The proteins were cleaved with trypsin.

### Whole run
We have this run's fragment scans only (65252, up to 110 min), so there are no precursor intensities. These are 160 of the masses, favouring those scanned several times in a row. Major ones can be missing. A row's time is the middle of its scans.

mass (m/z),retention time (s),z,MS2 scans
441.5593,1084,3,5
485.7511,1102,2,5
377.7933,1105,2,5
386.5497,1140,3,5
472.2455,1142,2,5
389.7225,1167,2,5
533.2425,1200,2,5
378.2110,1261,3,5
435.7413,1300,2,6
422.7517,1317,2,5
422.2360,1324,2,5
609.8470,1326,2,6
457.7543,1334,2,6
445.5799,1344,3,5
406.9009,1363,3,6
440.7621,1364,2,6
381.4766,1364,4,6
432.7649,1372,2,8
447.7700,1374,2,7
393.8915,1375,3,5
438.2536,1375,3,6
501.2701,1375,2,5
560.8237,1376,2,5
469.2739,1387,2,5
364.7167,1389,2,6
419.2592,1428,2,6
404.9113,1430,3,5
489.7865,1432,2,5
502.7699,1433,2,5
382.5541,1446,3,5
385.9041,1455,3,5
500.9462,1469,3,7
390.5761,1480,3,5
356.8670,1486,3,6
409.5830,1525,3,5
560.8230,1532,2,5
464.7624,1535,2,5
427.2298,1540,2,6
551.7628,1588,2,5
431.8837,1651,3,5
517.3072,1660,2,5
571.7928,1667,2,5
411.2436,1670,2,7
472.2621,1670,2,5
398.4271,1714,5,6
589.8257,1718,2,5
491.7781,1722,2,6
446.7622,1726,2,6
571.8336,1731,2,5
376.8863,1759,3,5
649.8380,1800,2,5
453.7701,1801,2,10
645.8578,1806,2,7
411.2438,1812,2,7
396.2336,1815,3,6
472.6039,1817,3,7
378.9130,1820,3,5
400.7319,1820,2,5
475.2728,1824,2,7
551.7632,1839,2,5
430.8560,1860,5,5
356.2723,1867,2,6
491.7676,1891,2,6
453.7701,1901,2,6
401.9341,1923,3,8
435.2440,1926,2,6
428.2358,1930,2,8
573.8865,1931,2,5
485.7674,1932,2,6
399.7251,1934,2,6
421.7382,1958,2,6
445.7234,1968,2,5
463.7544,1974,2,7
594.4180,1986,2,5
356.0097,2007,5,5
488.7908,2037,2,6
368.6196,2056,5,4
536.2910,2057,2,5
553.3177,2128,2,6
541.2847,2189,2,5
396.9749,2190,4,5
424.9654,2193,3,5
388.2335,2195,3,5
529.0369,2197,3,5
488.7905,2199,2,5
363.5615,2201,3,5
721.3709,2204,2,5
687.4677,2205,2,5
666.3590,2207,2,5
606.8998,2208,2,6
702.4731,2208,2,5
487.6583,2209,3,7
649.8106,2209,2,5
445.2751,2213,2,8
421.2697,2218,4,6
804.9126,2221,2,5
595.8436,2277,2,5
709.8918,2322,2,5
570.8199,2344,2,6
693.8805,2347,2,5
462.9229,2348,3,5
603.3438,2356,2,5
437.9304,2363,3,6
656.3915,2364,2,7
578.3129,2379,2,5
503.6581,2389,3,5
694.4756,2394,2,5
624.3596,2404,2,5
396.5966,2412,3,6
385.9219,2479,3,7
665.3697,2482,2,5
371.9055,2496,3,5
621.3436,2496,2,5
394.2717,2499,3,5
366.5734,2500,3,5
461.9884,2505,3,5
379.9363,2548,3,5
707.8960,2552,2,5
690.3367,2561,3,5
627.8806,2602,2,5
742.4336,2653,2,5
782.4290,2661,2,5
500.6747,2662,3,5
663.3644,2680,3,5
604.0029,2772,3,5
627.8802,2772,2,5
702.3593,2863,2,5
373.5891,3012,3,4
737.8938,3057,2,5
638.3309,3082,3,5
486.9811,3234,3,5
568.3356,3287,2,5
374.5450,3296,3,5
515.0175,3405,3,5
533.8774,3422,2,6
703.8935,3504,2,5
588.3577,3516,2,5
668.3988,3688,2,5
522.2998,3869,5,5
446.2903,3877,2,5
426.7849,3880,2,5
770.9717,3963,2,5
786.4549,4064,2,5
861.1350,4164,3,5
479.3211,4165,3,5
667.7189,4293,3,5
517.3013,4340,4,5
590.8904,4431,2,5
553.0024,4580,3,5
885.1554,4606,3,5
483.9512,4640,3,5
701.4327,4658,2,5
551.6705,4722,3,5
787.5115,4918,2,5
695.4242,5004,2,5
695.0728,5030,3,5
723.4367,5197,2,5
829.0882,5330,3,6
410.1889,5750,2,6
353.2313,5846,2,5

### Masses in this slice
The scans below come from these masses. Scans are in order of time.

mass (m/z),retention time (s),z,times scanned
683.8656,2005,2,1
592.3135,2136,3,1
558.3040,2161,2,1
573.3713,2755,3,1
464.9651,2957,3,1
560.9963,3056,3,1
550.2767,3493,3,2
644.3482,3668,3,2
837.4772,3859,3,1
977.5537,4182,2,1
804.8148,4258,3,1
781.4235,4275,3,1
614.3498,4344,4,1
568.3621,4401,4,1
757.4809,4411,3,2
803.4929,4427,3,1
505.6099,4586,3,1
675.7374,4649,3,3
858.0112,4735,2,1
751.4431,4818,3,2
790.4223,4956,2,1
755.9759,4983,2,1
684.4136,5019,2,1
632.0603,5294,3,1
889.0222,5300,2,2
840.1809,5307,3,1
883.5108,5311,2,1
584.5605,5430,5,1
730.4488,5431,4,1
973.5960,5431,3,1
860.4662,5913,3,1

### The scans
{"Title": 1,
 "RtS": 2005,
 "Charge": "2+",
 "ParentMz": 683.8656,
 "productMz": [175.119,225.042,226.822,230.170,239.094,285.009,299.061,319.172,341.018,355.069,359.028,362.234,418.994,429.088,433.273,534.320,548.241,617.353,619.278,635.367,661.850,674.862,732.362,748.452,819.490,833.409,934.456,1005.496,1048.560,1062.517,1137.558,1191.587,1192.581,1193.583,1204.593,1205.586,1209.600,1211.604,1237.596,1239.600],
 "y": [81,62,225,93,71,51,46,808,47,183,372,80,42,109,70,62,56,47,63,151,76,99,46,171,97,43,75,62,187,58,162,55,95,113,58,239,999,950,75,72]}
Likeliest peptide: [TMTpro]-GATTIAGGDGSR
Confidence: 0.99
Other candidates: -
Assignments: [(319.172, "y3"), (1048.560, "b9"), (748.452, "b5"), (635.367, "b4"), (674.862, "p-18^2"), (819.490, "b6"), (175.119, "y1"), (362.234, "b1"), (934.456, "y10"), (433.273, "b2"), (619.278, "y7"), (1005.496, "y11"), (534.320, "b3"), (548.241, "y6"), (617.353, "b4-18"), (732.362, "y8"), (833.409, "y9")]

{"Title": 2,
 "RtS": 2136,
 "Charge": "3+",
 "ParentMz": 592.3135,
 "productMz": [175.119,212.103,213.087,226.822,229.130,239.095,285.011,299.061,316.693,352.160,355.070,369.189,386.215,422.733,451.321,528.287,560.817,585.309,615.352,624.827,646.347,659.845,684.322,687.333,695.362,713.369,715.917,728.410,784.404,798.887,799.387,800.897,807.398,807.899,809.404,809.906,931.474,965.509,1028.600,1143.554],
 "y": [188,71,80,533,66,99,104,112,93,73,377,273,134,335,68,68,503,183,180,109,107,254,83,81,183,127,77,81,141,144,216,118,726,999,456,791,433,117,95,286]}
Likeliest peptide: [TMTpro]-GGGRPDFAQGAAPNR
Confidence: 0.99
Other candidates: -
Assignments: [(931.474, "y9"), (422.733, "b6^2"), (1143.554, "y11"), (369.189, "y3-17"), (659.845, "b11^2"), (175.119, "y1"), (585.309, "y6"), (695.362, "b12^2"), (615.352, "b4-17"), (784.404, "y8"), (386.215, "y3"), (713.369, "y7"), (316.693, "b4^2"), (528.287, "y5"), (229.130, "y4^2")]

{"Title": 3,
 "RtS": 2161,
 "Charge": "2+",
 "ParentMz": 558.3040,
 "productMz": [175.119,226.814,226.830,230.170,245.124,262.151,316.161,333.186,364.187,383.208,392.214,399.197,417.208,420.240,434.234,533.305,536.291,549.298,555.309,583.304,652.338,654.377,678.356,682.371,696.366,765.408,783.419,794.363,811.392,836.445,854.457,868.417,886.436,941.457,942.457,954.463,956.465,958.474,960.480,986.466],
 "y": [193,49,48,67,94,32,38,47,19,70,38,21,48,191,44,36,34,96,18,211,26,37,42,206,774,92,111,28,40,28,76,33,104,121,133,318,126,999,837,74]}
Likeliest peptide: [TMTpro]-DYVTASR
Confidence: 0.99
Other candidates: -
Assignments: [(696.366, "y6"), (583.304, "b2"), (682.371, "b3"), (175.119, "y1"), (420.240, "b1"), (783.419, "b4"), (549.298, "p-18^2"), (245.124, "y2-17"), (765.408, "b4-18"), (854.457, "b5"), (417.208, "y4-17"), (333.186, "y3"), (434.234, "y4"), (678.356, "y6-18"), (316.161, "y3-17"), (654.377, "a3"), (533.305, "y5"), (262.151, "y2"), (836.445, "b5-18"), (364.187, "int. YVT"), (555.309, "a2")]

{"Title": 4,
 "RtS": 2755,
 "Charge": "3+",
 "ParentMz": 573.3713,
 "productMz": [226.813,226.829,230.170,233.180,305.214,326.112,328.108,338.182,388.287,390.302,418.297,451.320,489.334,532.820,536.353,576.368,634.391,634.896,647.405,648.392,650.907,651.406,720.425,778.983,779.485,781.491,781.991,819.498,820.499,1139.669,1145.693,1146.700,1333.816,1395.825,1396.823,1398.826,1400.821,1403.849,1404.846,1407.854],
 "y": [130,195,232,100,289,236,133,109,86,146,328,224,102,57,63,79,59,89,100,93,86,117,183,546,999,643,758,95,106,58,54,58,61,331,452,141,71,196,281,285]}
Likeliest peptide: [TMTpro]-LASASTK[TMTpro]K[TMTpro]
Confidence: 0.90
Other candidates: -
Assignments: [(418.297, "b1"), (305.214, "whole tag"), (451.320, "y1"), (390.302, "a1"), (651.406, "y7^2 M+1"), (489.334, "b2"), (647.405, "b4"), (634.896, "b7^2 M+1"), (650.907, "y7^2"), (576.368, "b3"), (536.353, "y4^2"), (634.391, "b7^2")]

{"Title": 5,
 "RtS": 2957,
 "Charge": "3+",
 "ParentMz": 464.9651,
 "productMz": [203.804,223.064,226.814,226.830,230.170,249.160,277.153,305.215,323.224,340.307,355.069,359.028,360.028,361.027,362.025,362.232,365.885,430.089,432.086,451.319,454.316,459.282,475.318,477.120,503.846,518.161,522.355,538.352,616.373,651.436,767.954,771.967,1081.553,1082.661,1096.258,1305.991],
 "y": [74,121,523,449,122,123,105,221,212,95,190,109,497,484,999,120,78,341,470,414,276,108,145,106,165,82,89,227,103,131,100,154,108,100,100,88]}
Likeliest peptide: no peptide assigned

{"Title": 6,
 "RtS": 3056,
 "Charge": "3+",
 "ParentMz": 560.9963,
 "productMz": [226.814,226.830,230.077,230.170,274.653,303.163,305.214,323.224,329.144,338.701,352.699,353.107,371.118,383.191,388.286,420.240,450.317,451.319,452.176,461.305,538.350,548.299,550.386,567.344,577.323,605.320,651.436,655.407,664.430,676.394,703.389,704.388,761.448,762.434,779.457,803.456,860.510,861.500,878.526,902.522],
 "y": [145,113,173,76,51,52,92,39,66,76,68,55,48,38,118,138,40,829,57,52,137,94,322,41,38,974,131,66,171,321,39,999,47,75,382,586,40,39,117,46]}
Likeliest peptide: [TMTpro]-DQGVVVN[Deamidated]NVK[TMTpro]
Confidence: 0.98
Other candidates: -
Assignments: [(704.388, "b4"), (605.320, "b3"), (451.319, "y1"), (803.456, "b5"), (779.457, "y4"), (550.386, "y2"), (676.394, "a4"), (230.077, "int. N[Deamidated]N"), (664.430, "y3"), (420.240, "b1"), (878.526, "y5"), (548.299, "b2"), (305.214, "whole tag"), (762.434, "y4-17"), (329.144, "int. VN[Deamidated]N"), (761.448, "y4-18"), (902.522, "b6"), (567.344, "y8^2"), (861.500, "y5-17"), (577.323, "a3")]

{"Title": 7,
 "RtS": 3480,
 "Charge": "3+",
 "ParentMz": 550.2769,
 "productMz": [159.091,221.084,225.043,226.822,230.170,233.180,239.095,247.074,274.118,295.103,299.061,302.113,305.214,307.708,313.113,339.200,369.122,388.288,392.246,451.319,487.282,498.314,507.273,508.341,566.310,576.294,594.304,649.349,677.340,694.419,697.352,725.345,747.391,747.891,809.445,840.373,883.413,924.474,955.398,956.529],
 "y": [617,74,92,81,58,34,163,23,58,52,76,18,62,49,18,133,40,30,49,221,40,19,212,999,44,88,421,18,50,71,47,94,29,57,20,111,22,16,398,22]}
Likeliest peptide: [TMTpro]-SDSMDDWGK[TMTpro]
Confidence: 0.99
Other candidates: -
Assignments: [(508.341, "y2"), (159.091, "immonium W"), (594.304, "b3"), (955.398, "b6"), (451.319, "y1"), (507.273, "b2"), (339.200, "y3-17^2"), (840.373, "b5"), (725.345, "b4"), (576.294, "b3-18"), (694.419, "y3"), (305.214, "whole tag"), (274.118, "int. DW-28"), (392.246, "b1"), (697.352, "a4"), (566.310, "a3"), (247.074, "int. MD"), (809.445, "y4"), (302.113, "int. DW"), (924.474, "y5")]

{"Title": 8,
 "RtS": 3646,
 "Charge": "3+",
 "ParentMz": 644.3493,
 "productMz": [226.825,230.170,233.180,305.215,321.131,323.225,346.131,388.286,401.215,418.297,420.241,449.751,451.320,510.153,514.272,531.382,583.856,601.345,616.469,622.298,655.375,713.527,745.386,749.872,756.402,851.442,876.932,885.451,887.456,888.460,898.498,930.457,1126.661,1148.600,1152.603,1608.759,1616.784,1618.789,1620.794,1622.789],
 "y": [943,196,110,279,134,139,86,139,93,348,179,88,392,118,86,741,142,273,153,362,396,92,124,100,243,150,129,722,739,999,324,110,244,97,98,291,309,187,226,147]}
Likeliest peptide: no peptide assigned

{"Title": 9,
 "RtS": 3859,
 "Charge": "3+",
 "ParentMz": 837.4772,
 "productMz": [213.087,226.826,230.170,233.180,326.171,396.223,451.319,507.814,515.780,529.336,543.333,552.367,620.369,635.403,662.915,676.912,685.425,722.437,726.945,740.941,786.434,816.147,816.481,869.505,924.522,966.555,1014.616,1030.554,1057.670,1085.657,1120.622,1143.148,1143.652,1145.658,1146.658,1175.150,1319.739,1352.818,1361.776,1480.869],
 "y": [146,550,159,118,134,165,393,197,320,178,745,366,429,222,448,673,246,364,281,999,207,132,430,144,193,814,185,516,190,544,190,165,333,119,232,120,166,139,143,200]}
Likeliest peptide: [TMTpro]-GK[TMTpro]YGAPGLQPFSM[Oxidation]TK[TMTpro]
Confidence: 0.99
Other candidates: -
Assignments: [(740.941, "b9^2"), (966.555, "y6-64"), (543.333, "b5^2"), (676.912, "b8^2"), (1085.657, "b5"), (1030.554, "y6"), (620.369, "b7^2"), (451.319, "y1"), (552.367, "y2"), (722.437, "y4-64"), (515.780, "y6^2"), (635.403, "y3-64"), (786.434, "y4"), (1480.869, "b9"), (507.814, "b4^2"), (1057.670, "a5"), (1014.616, "b4"), (396.223, "int. PGLQ"), (869.505, "y5-64"), (1361.776, "y10-64"), (1352.818, "b8"), (816.147, "p-64^3")]

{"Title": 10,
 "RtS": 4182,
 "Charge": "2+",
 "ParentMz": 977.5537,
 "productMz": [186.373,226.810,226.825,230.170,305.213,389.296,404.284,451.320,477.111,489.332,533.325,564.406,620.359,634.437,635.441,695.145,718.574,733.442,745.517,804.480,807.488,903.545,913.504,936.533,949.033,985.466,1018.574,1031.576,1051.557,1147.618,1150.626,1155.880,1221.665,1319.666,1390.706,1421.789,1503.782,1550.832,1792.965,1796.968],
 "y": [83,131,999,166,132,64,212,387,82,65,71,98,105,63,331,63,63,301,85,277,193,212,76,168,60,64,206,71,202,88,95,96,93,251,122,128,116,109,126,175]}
Likeliest peptide: [TMTpro]-VESLAVDEGDAIK[TMTpro]
Confidence: 0.99
Other candidates: -
Assignments: [(451.320, "y1"), (635.441, "y3"), (733.442, "b4"), (804.480, "b5"), (1319.666, "b10"), (404.284, "b1"), (903.545, "b6"), (1018.574, "b7"), (1051.557, "y7"), (807.488, "y5"), (936.533, "y6"), (305.213, "whole tag"), (1421.789, "y11"), (1390.706, "b11"), (1503.782, "b12"), (1550.832, "y12"), (620.359, "b3"), (564.406, "y2"), (1150.626, "y8"), (1221.665, "y9"), (1147.618, "b8"), (533.325, "b2")]

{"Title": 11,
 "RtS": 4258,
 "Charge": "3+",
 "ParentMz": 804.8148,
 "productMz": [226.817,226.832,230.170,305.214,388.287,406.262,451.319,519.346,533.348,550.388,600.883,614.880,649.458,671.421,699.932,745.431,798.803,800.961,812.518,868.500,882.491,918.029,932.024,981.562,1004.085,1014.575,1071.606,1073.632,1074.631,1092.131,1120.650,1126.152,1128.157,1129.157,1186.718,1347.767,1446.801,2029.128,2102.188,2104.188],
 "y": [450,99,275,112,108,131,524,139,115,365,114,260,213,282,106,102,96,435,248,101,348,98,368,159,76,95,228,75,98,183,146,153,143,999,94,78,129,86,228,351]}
Likeliest peptide: [TMTpro]-TINK[TMTpro]YLGSDYVVK[TMTpro]
Confidence: 0.99
Other candidates: -
Assignments: [(451.319, "y1"), (800.961, "b9^2"), (932.024, "b11^2"), (550.388, "y2"), (882.491, "b10^2"), (671.421, "b6^2"), (614.880, "b5^2"), (812.518, "y4"), (1071.606, "y7"), (649.458, "y3"), (981.562, "b12^2"), (519.346, "b2"), (406.262, "b1"), (533.348, "b4^2"), (305.214, "whole tag"), (699.932, "b7^2"), (798.803, "p-18^3"), (1014.575, "y6"), (1004.085, "y12^2")]

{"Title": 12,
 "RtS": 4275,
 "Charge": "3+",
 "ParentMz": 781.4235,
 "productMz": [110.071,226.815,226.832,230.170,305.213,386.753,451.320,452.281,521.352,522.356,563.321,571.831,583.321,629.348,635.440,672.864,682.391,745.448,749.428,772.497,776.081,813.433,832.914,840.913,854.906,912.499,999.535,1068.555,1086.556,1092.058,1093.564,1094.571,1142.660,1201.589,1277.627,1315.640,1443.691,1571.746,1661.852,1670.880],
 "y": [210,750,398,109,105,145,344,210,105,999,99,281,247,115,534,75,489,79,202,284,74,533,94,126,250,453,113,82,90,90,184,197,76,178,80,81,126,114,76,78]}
Likeliest peptide: [TMTpro]-FMVMVSSNGGQQHIAK[TMTpro]
Confidence: 0.99
Other candidates: -
Assignments: [(522.356, "y2"), (635.440, "y3"), (813.433, "b4"), (682.391, "b3"), (912.499, "b5"), (451.320, "y1"), (772.497, "y4"), (571.831, "y8^2"), (583.321, "b2"), (110.071, "immonium H"), (452.281, "b1"), (386.753, "y4^2"), (999.535, "b6"), (305.213, "whole tag"), (563.321, "y8-17^2"), (1086.556, "b7"), (1068.555, "b7-18"), (1142.660, "y8")]

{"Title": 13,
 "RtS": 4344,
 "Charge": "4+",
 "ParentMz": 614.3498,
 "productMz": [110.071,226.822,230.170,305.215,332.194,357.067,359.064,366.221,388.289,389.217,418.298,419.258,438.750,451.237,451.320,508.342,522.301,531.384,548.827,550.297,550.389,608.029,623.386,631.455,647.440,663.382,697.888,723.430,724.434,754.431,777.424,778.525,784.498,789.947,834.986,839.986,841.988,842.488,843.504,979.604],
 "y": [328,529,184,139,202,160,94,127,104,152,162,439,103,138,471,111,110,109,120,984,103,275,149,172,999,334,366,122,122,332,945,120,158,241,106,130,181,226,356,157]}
Likeliest peptide: [TMTpro]-NMINVALN[Ammonia-loss]NGTLQHPVK[TMTpro]
Confidence: 0.30
Other candidates: [TMTpro]-NMINVALNN[Ammonia-loss]GTLQHPVK[TMTpro] 0.30; [TMTpro]-NMINVALNNGTLQ[Ammonia-loss]HPVK[TMTpro] 0.15
The site of the modification is ambiguous.
Assignments for the leading candidate: [(647.440, "y3"), (550.297, "b2"), (777.424, "b4"), (451.320, "y1"), (419.258, "b1"), (697.888, "y10^2"), (663.382, "b3"), (754.431, "y11^2"), (110.071, "immonium H"), (789.947, "y12^2"), (784.498, "y4"), (305.215, "whole tag"), (522.301, "a2"), (550.389, "y2")]

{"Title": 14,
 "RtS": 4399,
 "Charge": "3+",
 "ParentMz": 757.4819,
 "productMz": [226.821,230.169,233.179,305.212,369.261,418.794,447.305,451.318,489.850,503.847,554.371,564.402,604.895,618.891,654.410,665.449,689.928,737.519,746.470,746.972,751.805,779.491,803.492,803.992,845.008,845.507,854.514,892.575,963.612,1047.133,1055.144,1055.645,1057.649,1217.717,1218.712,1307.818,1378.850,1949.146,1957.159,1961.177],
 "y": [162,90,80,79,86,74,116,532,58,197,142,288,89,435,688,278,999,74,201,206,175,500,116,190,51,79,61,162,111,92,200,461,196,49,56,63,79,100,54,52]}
Likeliest peptide: [TMTpro]-K[TMTpro]VGLTEAAINTLK[TMTpro]
Confidence: 0.99
Other candidates: -
Assignments: [(689.928, "b8^2"), (654.410, "b7^2"), (451.318, "y1"), (779.491, "y4"), (618.891, "b6^2"), (564.402, "y2"), (665.449, "y3"), (746.972, "b9^2 M+1"), (746.470, "b9^2"), (503.847, "b4^2"), (803.992, "b10^2 M+1"), (751.805, "p-17^3"), (892.575, "y5"), (554.371, "b5^2"), (803.492, "b10^2"), (447.305, "b3^2"), (963.612, "y6"), (369.261, "b1^2"), (845.507, "b11-17^2"), (1378.850, "b8"), (305.212, "whole tag"), (737.519, "b1"), (418.794, "b2^2"), (1307.818, "b7"), (845.008, "b11-18^2")]

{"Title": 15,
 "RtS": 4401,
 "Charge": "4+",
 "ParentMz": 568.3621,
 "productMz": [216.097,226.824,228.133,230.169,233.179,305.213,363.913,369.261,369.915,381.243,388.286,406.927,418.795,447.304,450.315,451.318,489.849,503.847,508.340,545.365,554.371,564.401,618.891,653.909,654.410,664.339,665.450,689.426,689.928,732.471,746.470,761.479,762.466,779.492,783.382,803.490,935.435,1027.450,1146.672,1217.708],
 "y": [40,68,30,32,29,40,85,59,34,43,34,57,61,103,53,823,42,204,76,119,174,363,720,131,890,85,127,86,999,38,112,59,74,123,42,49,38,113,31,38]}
Same neutral mass as scan 14, at another charge and at about the same time. The peaks in common include that scan's b7^2, b8^2, b9^2, b10^2, y1, y2, y3 and y4.
Likeliest peptide: [TMTpro]-K[TMTpro]VGLTEAAINTLK[TMTpro]
Confidence: 0.99
Other candidates: -
Assignments: [(689.928, "b8^2"), (654.410, "b7^2"), (451.318, "y1"), (618.891, "b6^2"), (564.401, "y2"), (503.847, "b4^2"), (554.371, "b5^2"), (665.450, "y3"), (779.492, "y4"), (545.365, "b5-18^2"), (746.470, "b9^2"), (447.304, "b3^2"), (762.466, "y4-17"), (418.795, "b2^2"), (761.479, "y4-18"), (369.261, "b1^2"), (803.490, "b10^2"), (381.243, "y4-18^2"), (305.213, "whole tag"), (216.097, "int. NT"), (1146.672, "y8-17"), (228.133, "int. IN")]

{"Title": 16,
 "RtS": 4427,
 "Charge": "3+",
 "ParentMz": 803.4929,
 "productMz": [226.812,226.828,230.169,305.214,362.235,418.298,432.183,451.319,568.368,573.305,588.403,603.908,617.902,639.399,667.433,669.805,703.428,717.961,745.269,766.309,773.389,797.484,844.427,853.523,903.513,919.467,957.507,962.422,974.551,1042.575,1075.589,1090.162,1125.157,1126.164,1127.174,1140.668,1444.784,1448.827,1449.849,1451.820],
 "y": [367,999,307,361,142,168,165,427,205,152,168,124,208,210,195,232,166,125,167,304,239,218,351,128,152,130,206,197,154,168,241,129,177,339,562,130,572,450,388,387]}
Likeliest peptide: [TMTpro]-LVADK[TMTpro]VVTAYTTSK[TMTpro]
Confidence: 0.99
Other candidates: -
Assignments: [(451.319, "y1"), (305.214, "whole tag"), (1075.589, "y7"), (797.484, "p-18^3"), (639.399, "y3"), (617.902, "b6^2"), (957.507, "y6-17"), (568.368, "b5^2"), (667.433, "b7^2"), (588.403, "b3"), (418.298, "b1"), (703.428, "b4"), (974.551, "y6"), (903.513, "y5"), (853.523, "y10^2"), (717.961, "b8^2")]

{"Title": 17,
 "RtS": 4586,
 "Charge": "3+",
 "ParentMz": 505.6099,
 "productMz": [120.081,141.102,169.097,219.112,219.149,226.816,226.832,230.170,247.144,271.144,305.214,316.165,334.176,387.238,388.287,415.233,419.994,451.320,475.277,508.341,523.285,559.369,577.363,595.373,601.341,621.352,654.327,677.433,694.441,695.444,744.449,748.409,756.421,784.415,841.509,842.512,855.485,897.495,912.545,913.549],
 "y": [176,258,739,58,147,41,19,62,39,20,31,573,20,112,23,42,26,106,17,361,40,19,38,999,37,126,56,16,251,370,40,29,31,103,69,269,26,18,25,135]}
Likeliest peptide: [TMTpro]-SMMIFGQGAIR
Confidence: 0.90
Other candidates: -
Assignments: [(120.081, "immonium F"), (654.327, "b3"), (523.285, "b2"), (601.341, "y6"), (305.214, "whole tag"), (748.409, "y7")]

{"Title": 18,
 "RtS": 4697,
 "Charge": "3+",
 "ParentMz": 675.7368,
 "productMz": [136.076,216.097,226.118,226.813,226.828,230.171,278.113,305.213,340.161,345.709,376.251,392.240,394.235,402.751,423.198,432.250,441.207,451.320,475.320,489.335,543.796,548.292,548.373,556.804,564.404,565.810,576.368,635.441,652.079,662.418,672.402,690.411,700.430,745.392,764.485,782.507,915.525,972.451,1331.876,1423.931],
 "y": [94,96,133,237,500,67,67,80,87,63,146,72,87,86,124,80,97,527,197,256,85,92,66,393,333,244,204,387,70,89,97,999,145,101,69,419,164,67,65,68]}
Likeliest peptide: unidentified

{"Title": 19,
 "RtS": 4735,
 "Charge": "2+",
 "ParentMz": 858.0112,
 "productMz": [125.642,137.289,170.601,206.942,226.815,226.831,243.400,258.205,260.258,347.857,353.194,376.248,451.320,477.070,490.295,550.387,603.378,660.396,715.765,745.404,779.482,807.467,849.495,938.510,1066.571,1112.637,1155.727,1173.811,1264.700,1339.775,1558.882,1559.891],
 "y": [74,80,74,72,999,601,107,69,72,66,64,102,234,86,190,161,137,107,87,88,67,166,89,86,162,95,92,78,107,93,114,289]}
Likeliest peptide: [TMTpro]-ANIGFMQVVK[TMTpro]
Confidence: 0.99
Other candidates: -
Assignments: [(451.320, "y1"), (490.295, "b2"), (807.467, "b5"), (1066.571, "b7"), (550.387, "y2"), (603.378, "b3"), (660.396, "b4"), (1264.700, "b9"), (376.248, "b1"), (1112.637, "y7"), (1339.775, "y9"), (849.495, "p-17^2"), (938.510, "b6")]

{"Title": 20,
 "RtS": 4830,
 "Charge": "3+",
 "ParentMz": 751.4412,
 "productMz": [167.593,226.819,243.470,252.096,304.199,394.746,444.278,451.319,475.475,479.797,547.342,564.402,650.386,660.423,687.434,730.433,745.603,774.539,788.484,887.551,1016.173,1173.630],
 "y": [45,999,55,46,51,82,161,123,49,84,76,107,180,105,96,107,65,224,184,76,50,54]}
Likeliest peptide: [TMTpro]-ELIQVAM[Oxidation]AQSSPLIK[TMTpro]
Confidence: 0.99
Other candidates: -
Assignments: [(774.539, "y4"), (788.484, "b4"), (451.319, "y1"), (564.402, "y2"), (660.423, "b3"), (547.342, "b2"), (887.551, "b5")]

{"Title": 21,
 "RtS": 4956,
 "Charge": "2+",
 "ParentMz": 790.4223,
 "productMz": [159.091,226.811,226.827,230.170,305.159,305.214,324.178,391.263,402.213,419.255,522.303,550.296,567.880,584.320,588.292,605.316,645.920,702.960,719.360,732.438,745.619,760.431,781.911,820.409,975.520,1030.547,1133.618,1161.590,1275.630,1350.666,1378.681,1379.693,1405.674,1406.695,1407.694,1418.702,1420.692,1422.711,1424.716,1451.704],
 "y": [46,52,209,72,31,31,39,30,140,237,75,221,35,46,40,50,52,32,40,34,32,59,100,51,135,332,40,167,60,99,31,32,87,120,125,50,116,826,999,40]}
Likeliest peptide: [TMTpro]-NMPITNWPFR
Confidence: 0.99
Other candidates: -
Assignments: [(1030.547, "y8"), (419.255, "b1"), (550.296, "b2"), (1161.590, "b7"), (402.213, "y3-17"), (975.520, "b6"), (781.911, "p-17^2"), (522.303, "a2"), (760.431, "b4"), (820.409, "y6"), (605.316, "y4"), (159.091, "immonium W"), (588.292, "y4-17"), (719.360, "y5"), (732.438, "a4"), (305.159, "y2-17"), (305.214, "whole tag"), (391.263, "a1")]

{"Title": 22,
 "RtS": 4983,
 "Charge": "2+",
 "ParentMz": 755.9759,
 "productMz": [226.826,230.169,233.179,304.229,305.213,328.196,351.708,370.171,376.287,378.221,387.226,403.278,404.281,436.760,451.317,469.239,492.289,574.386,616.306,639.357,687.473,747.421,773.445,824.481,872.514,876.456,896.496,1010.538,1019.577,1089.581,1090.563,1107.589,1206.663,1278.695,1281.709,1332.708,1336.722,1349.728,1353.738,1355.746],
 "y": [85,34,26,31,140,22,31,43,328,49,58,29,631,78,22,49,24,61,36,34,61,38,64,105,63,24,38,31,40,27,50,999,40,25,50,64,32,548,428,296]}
Likeliest peptide: [TMTpro]-VGLIPFEK[TMTpro]
Confidence: 0.30
Other candidates: -
Assignments: [(404.281, "b1"), (376.287, "a1"), (305.213, "whole tag"), (824.481, "y4"), (687.473, "b4"), (574.386, "b3"), (451.317, "y1")]
Apparently also in the isolation window: [TMTpro]-VPNSAVFFLGR/2 at m/z 755.94, with y4 492.289, y5 639.357, b5 773.445, b6 872.514, y8 896.496, y9 1010.538, b7 1019.577, y10 1107.589

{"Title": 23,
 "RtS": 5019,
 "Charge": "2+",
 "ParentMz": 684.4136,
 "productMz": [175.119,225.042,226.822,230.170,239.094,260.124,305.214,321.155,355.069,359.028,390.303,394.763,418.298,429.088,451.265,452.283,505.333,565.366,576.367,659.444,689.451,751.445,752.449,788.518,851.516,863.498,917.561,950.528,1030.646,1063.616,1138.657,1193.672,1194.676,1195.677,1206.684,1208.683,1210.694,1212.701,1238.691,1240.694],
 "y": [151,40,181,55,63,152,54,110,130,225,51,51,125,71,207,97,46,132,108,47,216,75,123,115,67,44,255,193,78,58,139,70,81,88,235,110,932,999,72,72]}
Likeliest peptide: [TMTpro]-LSALVEIYR
Confidence: 0.99
Other candidates: -
Assignments: [(917.561, "b6"), (689.451, "b4"), (451.265, "y3"), (950.528, "y8"), (175.119, "y1"), (418.298, "b1"), (788.518, "b5"), (321.155, "y2-17"), (576.367, "b3"), (1030.646, "b7"), (305.214, "whole tag"), (390.303, "a1"), (505.333, "b2"), (863.498, "y7")]

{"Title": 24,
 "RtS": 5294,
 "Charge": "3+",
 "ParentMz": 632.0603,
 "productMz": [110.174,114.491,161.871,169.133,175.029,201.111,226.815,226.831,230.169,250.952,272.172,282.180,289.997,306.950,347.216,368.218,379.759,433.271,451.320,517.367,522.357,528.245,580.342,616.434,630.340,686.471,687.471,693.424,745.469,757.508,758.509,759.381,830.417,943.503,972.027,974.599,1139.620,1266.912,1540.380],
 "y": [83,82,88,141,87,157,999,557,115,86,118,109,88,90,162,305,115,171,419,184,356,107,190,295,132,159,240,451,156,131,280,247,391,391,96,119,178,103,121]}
Likeliest peptide: [TMTpro]-QFIPLAIDGLAK[TMTpro]
Confidence: 0.90
Other candidates: -
Assignments: [(693.424, "b3"), (451.320, "y1"), (522.357, "y2"), (580.342, "b2"), (433.271, "b1"), (974.599, "b6"), (282.180, "int. PLA")]
Apparently also in the isolation window: [TMTpro]-VIVAAPVIAELNMPR/3 at m/z 633.05, with y2 272.172, b2 517.367, b3 616.434, y5 630.340, b4 687.471, b5 758.509, y6 759.381, y7 830.417, y8 943.503, y10 1139.620

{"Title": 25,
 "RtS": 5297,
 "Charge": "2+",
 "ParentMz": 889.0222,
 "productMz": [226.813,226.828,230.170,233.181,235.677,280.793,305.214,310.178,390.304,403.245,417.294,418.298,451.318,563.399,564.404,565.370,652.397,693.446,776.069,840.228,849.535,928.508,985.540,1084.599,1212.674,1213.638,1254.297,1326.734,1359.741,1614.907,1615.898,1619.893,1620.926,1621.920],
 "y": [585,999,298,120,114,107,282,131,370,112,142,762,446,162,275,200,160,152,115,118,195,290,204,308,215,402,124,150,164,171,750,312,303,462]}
Likeliest peptide: [TMTpro]-LFSFEGVELK[TMTpro]
Confidence: 0.99
Other candidates: -
Assignments: [(418.298, "b1"), (451.318, "y1"), (1213.638, "b8"), (390.304, "a1"), (1084.599, "b7"), (928.508, "b5"), (305.214, "whole tag"), (564.404, "y2"), (1212.674, "y8"), (985.540, "b6"), (565.370, "b2"), (849.535, "y5"), (1359.741, "y9"), (652.397, "b3"), (693.446, "y3"), (1326.734, "b9")]

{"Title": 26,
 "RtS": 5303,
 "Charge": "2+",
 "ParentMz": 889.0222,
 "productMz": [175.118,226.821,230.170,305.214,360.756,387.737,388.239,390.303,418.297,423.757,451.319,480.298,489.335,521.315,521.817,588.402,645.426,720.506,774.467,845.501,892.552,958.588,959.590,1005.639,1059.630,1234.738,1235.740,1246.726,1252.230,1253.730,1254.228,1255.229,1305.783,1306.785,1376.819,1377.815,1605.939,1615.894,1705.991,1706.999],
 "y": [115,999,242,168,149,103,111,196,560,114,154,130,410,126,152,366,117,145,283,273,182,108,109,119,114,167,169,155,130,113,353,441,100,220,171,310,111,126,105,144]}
Likeliest peptide: [TMTpro]-LFSFEGVELK[TMTpro]
Confidence: 0.60
Other candidates: -
Assignments: [(418.297, "b1"), (390.303, "a1"), (305.214, "whole tag"), (451.319, "y1")]
Apparently also in the isolation window: [TMTpro]-LAVGEALTNIAATQIGDIK[TMTpro]R/3 at m/z 888.20, with y1 175.118, b2 489.335, b3 588.402, b4 645.426, y3 720.506, b5 774.467, b6 845.501, y5 892.552, b7 958.588, y6 1005.639, b8 1059.630, y8 1234.738, y9 1305.783, y10 1376.819

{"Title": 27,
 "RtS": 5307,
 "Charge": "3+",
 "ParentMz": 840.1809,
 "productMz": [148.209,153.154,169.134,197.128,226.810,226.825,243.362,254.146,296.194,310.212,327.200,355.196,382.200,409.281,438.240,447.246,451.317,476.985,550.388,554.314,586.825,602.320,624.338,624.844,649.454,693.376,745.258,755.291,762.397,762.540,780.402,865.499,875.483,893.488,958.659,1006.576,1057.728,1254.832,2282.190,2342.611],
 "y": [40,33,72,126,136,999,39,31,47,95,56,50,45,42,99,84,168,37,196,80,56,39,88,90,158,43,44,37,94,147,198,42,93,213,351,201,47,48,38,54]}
Likeliest peptide: [TMTpro]-TSAESILTTGPVVPVIVVK[TMTpro]
Confidence: 0.99
Other candidates: -
Assignments: [(958.659, "y6"), (893.488, "b6"), (1006.576, "b7"), (780.402, "b5"), (550.388, "y2"), (451.317, "y1"), (649.454, "y3"), (762.540, "y4"), (197.128, "int. PV"), (310.212, "int. PVI"), (762.397, "b5-18"), (875.483, "b6-18"), (169.134, "int. PV-28"), (355.196, "int. TGPV"), (296.194, "int. PVV"), (1057.728, "y7"), (693.376, "b4"), (409.281, "int. VPVI")]

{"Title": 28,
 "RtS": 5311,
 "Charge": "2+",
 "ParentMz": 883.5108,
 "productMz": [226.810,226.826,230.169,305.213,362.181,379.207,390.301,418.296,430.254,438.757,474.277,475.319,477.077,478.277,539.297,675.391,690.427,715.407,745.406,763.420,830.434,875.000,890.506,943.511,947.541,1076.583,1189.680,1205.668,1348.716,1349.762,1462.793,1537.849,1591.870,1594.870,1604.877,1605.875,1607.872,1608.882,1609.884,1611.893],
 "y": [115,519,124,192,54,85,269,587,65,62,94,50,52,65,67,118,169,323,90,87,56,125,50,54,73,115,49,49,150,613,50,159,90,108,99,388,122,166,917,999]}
Likeliest peptide: [TMTpro]-LGSNSLAELVVFGR
Confidence: 0.99
Other candidates: -
Assignments: [(418.296, "b1"), (390.301, "a1"), (305.213, "whole tag"), (690.427, "y6"), (1348.716, "y13"), (875.000, "p-17^2"), (1076.583, "b8"), (745.406, "b5-18"), (763.420, "b5"), (379.207, "y3"), (947.541, "b7"), (478.277, "y4"), (362.181, "y3-17"), (890.506, "y8"), (475.319, "b2"), (1189.680, "b9")]

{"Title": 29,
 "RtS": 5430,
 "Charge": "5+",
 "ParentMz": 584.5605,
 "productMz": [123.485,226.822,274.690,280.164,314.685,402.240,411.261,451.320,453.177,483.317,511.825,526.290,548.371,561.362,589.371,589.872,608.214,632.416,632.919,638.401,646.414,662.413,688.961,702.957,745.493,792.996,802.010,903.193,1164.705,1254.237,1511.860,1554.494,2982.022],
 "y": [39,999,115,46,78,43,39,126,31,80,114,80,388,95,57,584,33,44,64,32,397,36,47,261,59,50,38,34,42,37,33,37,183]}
Likeliest peptide: [TMTpro]-LK[TMTpro]DGVGLLPTVLDVVENPK[TMTpro]
Confidence: 0.99
Other candidates: -
Assignments: [(589.872, "b6^2"), (646.414, "b7^2"), (548.371, "y2"), (702.957, "b8^2"), (451.320, "y1"), (274.690, "y2^2"), (511.825, "b4^2"), (561.362, "b5^2"), (526.290, "int. PTVLD"), (483.317, "b3^2"), (792.996, "b10-18^2"), (411.261, "int. LPTV"), (802.010, "b10^2"), (662.413, "y3")]

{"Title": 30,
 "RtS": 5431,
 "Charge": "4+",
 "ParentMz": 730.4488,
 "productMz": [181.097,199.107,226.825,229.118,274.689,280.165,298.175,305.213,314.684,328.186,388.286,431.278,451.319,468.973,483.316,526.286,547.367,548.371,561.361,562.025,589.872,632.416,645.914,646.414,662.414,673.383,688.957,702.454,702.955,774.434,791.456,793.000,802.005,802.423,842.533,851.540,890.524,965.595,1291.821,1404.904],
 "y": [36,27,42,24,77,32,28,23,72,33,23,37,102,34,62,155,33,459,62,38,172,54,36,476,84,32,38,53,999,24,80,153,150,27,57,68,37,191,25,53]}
Same neutral mass as scan 29, in a different charge state and at about the same time. Shared peaks include scan 29's b6^2, b7^2, b8^2, b10^2, y1, y2, y2^2 and y3.
Likeliest peptide: [TMTpro]-LK[TMTpro]DGVGLLPTVLDVVENPK[TMTpro]
Confidence: 0.99
Other candidates: -
Assignments: [(702.955, "b8^2"), (646.414, "b7^2"), (548.371, "y2"), (965.595, "b13^2"), (589.872, "b6^2"), (526.286, "int. PTVLD"), (793.000, "b10-18^2"), (802.005, "b10^2"), (451.319, "y1"), (662.414, "y3"), (791.456, "y4"), (274.689, "y2^2"), (851.540, "b11^2"), (483.316, "b3^2"), (561.361, "b5^2"), (842.533, "b11-18^2"), (1404.904, "b8"), (890.524, "y5"), (181.097, "int. PT-18"), (328.186, "int. VLD"), (280.165, "int. PTV-18"), (298.175, "int. PTV"), (199.107, "int. PT"), (1291.821, "b7"), (774.434, "y4-17"), (229.118, "int. LD"), (305.213, "whole tag")]

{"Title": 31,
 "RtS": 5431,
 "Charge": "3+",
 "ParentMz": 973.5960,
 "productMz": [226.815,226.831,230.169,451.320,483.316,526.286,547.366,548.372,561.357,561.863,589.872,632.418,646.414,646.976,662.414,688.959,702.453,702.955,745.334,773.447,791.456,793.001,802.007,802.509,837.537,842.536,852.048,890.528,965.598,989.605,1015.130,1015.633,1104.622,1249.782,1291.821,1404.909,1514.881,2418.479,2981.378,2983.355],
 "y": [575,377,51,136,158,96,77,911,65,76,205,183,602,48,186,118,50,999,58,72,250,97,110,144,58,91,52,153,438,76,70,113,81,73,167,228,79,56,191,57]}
The same neutral mass as scan 29, in a different charge state and at about the same time. The peaks in common include that scan's b5^2, b6^2, b7^2, b8^2, b10^2, y1, y2 and y3.
Likeliest peptide: [TMTpro]-LK[TMTpro]DGVGLLPTVLDVVENPK[TMTpro]
Confidence: 0.99
Other candidates: -
Assignments: [(702.955, "b8^2"), (548.372, "y2"), (646.414, "b7^2"), (965.598, "b13^2"), (791.456, "y4"), (1404.909, "b8"), (589.872, "b6^2"), (662.414, "y3"), (1291.821, "b7"), (483.316, "b3^2"), (890.528, "y5"), (802.509, "b10^2 M+1"), (451.320, "y1"), (1015.633, "b14^2 M+1"), (802.007, "b10^2"), (793.001, "b10-18^2"), (526.286, "int. PTVLD"), (842.536, "b11-18^2"), (1104.622, "y7"), (1514.881, "y11"), (989.605, "y6"), (561.863, "b5^2 M+1"), (773.447, "y4-18"), (1015.130, "b14^2"), (561.357, "b5^2")]

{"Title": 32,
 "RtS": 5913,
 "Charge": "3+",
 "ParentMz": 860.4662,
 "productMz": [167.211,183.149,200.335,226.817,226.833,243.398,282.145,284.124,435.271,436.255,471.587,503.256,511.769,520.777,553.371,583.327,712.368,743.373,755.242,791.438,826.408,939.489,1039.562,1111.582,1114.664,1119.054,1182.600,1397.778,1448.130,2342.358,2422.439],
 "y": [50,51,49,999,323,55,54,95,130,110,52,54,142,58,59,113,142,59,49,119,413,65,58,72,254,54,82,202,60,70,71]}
Likeliest peptide: [TMTpro]-MFENITAAPADPILGLADLFR
Confidence: 0.99
Other candidates: -
Assignments: [(826.408, "b4"), (1114.664, "y10"), (1397.778, "y13"), (712.368, "b3"), (435.271, "y3"), (791.438, "y7"), (583.327, "b2"), (436.255, "b1"), (284.124, "int. PAD"), (1182.600, "b8"), (1111.582, "b7"), (939.489, "b5")]

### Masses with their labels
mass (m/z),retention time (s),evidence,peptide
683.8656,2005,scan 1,[TMTpro]-GATTIAGGDGSR
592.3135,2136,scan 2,[TMTpro]-GGGRPDFAQGAAPNR
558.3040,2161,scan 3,[TMTpro]-DYVTASR
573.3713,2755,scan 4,[TMTpro]-LASASTK[TMTpro]K[TMTpro]
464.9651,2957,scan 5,unlabelled
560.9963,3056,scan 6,[TMTpro]-DQGVVVN[Deamidated]NVK[TMTpro]
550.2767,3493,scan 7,[TMTpro]-SDSMDDWGK[TMTpro]
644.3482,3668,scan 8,unlabelled
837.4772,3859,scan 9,[TMTpro]-GK[TMTpro]YGAPGLQPFSM[Oxidation]TK[TMTpro]
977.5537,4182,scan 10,[TMTpro]-VESLAVDEGDAIK[TMTpro]
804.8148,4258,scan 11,[TMTpro]-TINK[TMTpro]YLGSDYVVK[TMTpro]
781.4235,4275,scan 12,[TMTpro]-FMVMVSSNGGQQHIAK[TMTpro]
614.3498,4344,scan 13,[TMTpro]-NMINVALN[Ammonia-loss]NGTLQHPVK[TMTpro] (only a guess)
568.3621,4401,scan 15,[TMTpro]-K[TMTpro]VGLTEAAINTLK[TMTpro]
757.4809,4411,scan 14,[TMTpro]-K[TMTpro]VGLTEAAINTLK[TMTpro]
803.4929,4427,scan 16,[TMTpro]-LVADK[TMTpro]VVTAYTTSK[TMTpro]
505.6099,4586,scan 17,[TMTpro]-SMMIFGQGAIR
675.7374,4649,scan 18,unlabelled
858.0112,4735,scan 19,[TMTpro]-ANIGFMQVVK[TMTpro]
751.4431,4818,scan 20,[TMTpro]-ELIQVAM[Oxidation]AQSSPLIK[TMTpro]
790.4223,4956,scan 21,[TMTpro]-NMPITNWPFR
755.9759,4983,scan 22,[TMTpro]-VGLIPFEK[TMTpro] (only a guess)
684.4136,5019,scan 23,[TMTpro]-LSALVEIYR
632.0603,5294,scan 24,[TMTpro]-QFIPLAIDGLAK[TMTpro]
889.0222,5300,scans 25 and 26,[TMTpro]-LFSFEGVELK[TMTpro]
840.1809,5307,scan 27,[TMTpro]-TSAESILTTGPVVPVIVVK[TMTpro]
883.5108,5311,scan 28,[TMTpro]-LGSNSLAELVVFGR
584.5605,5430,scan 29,[TMTpro]-LK[TMTpro]DGVGLLPTVLDVVENPK[TMTpro]
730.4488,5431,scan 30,[TMTpro]-LK[TMTpro]DGVGLLPTVLDVVENPK[TMTpro]
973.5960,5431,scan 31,[TMTpro]-LK[TMTpro]DGVGLLPTVLDVVENPK[TMTpro]
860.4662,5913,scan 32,[TMTpro]-MFENITAAPADPILGLADLFR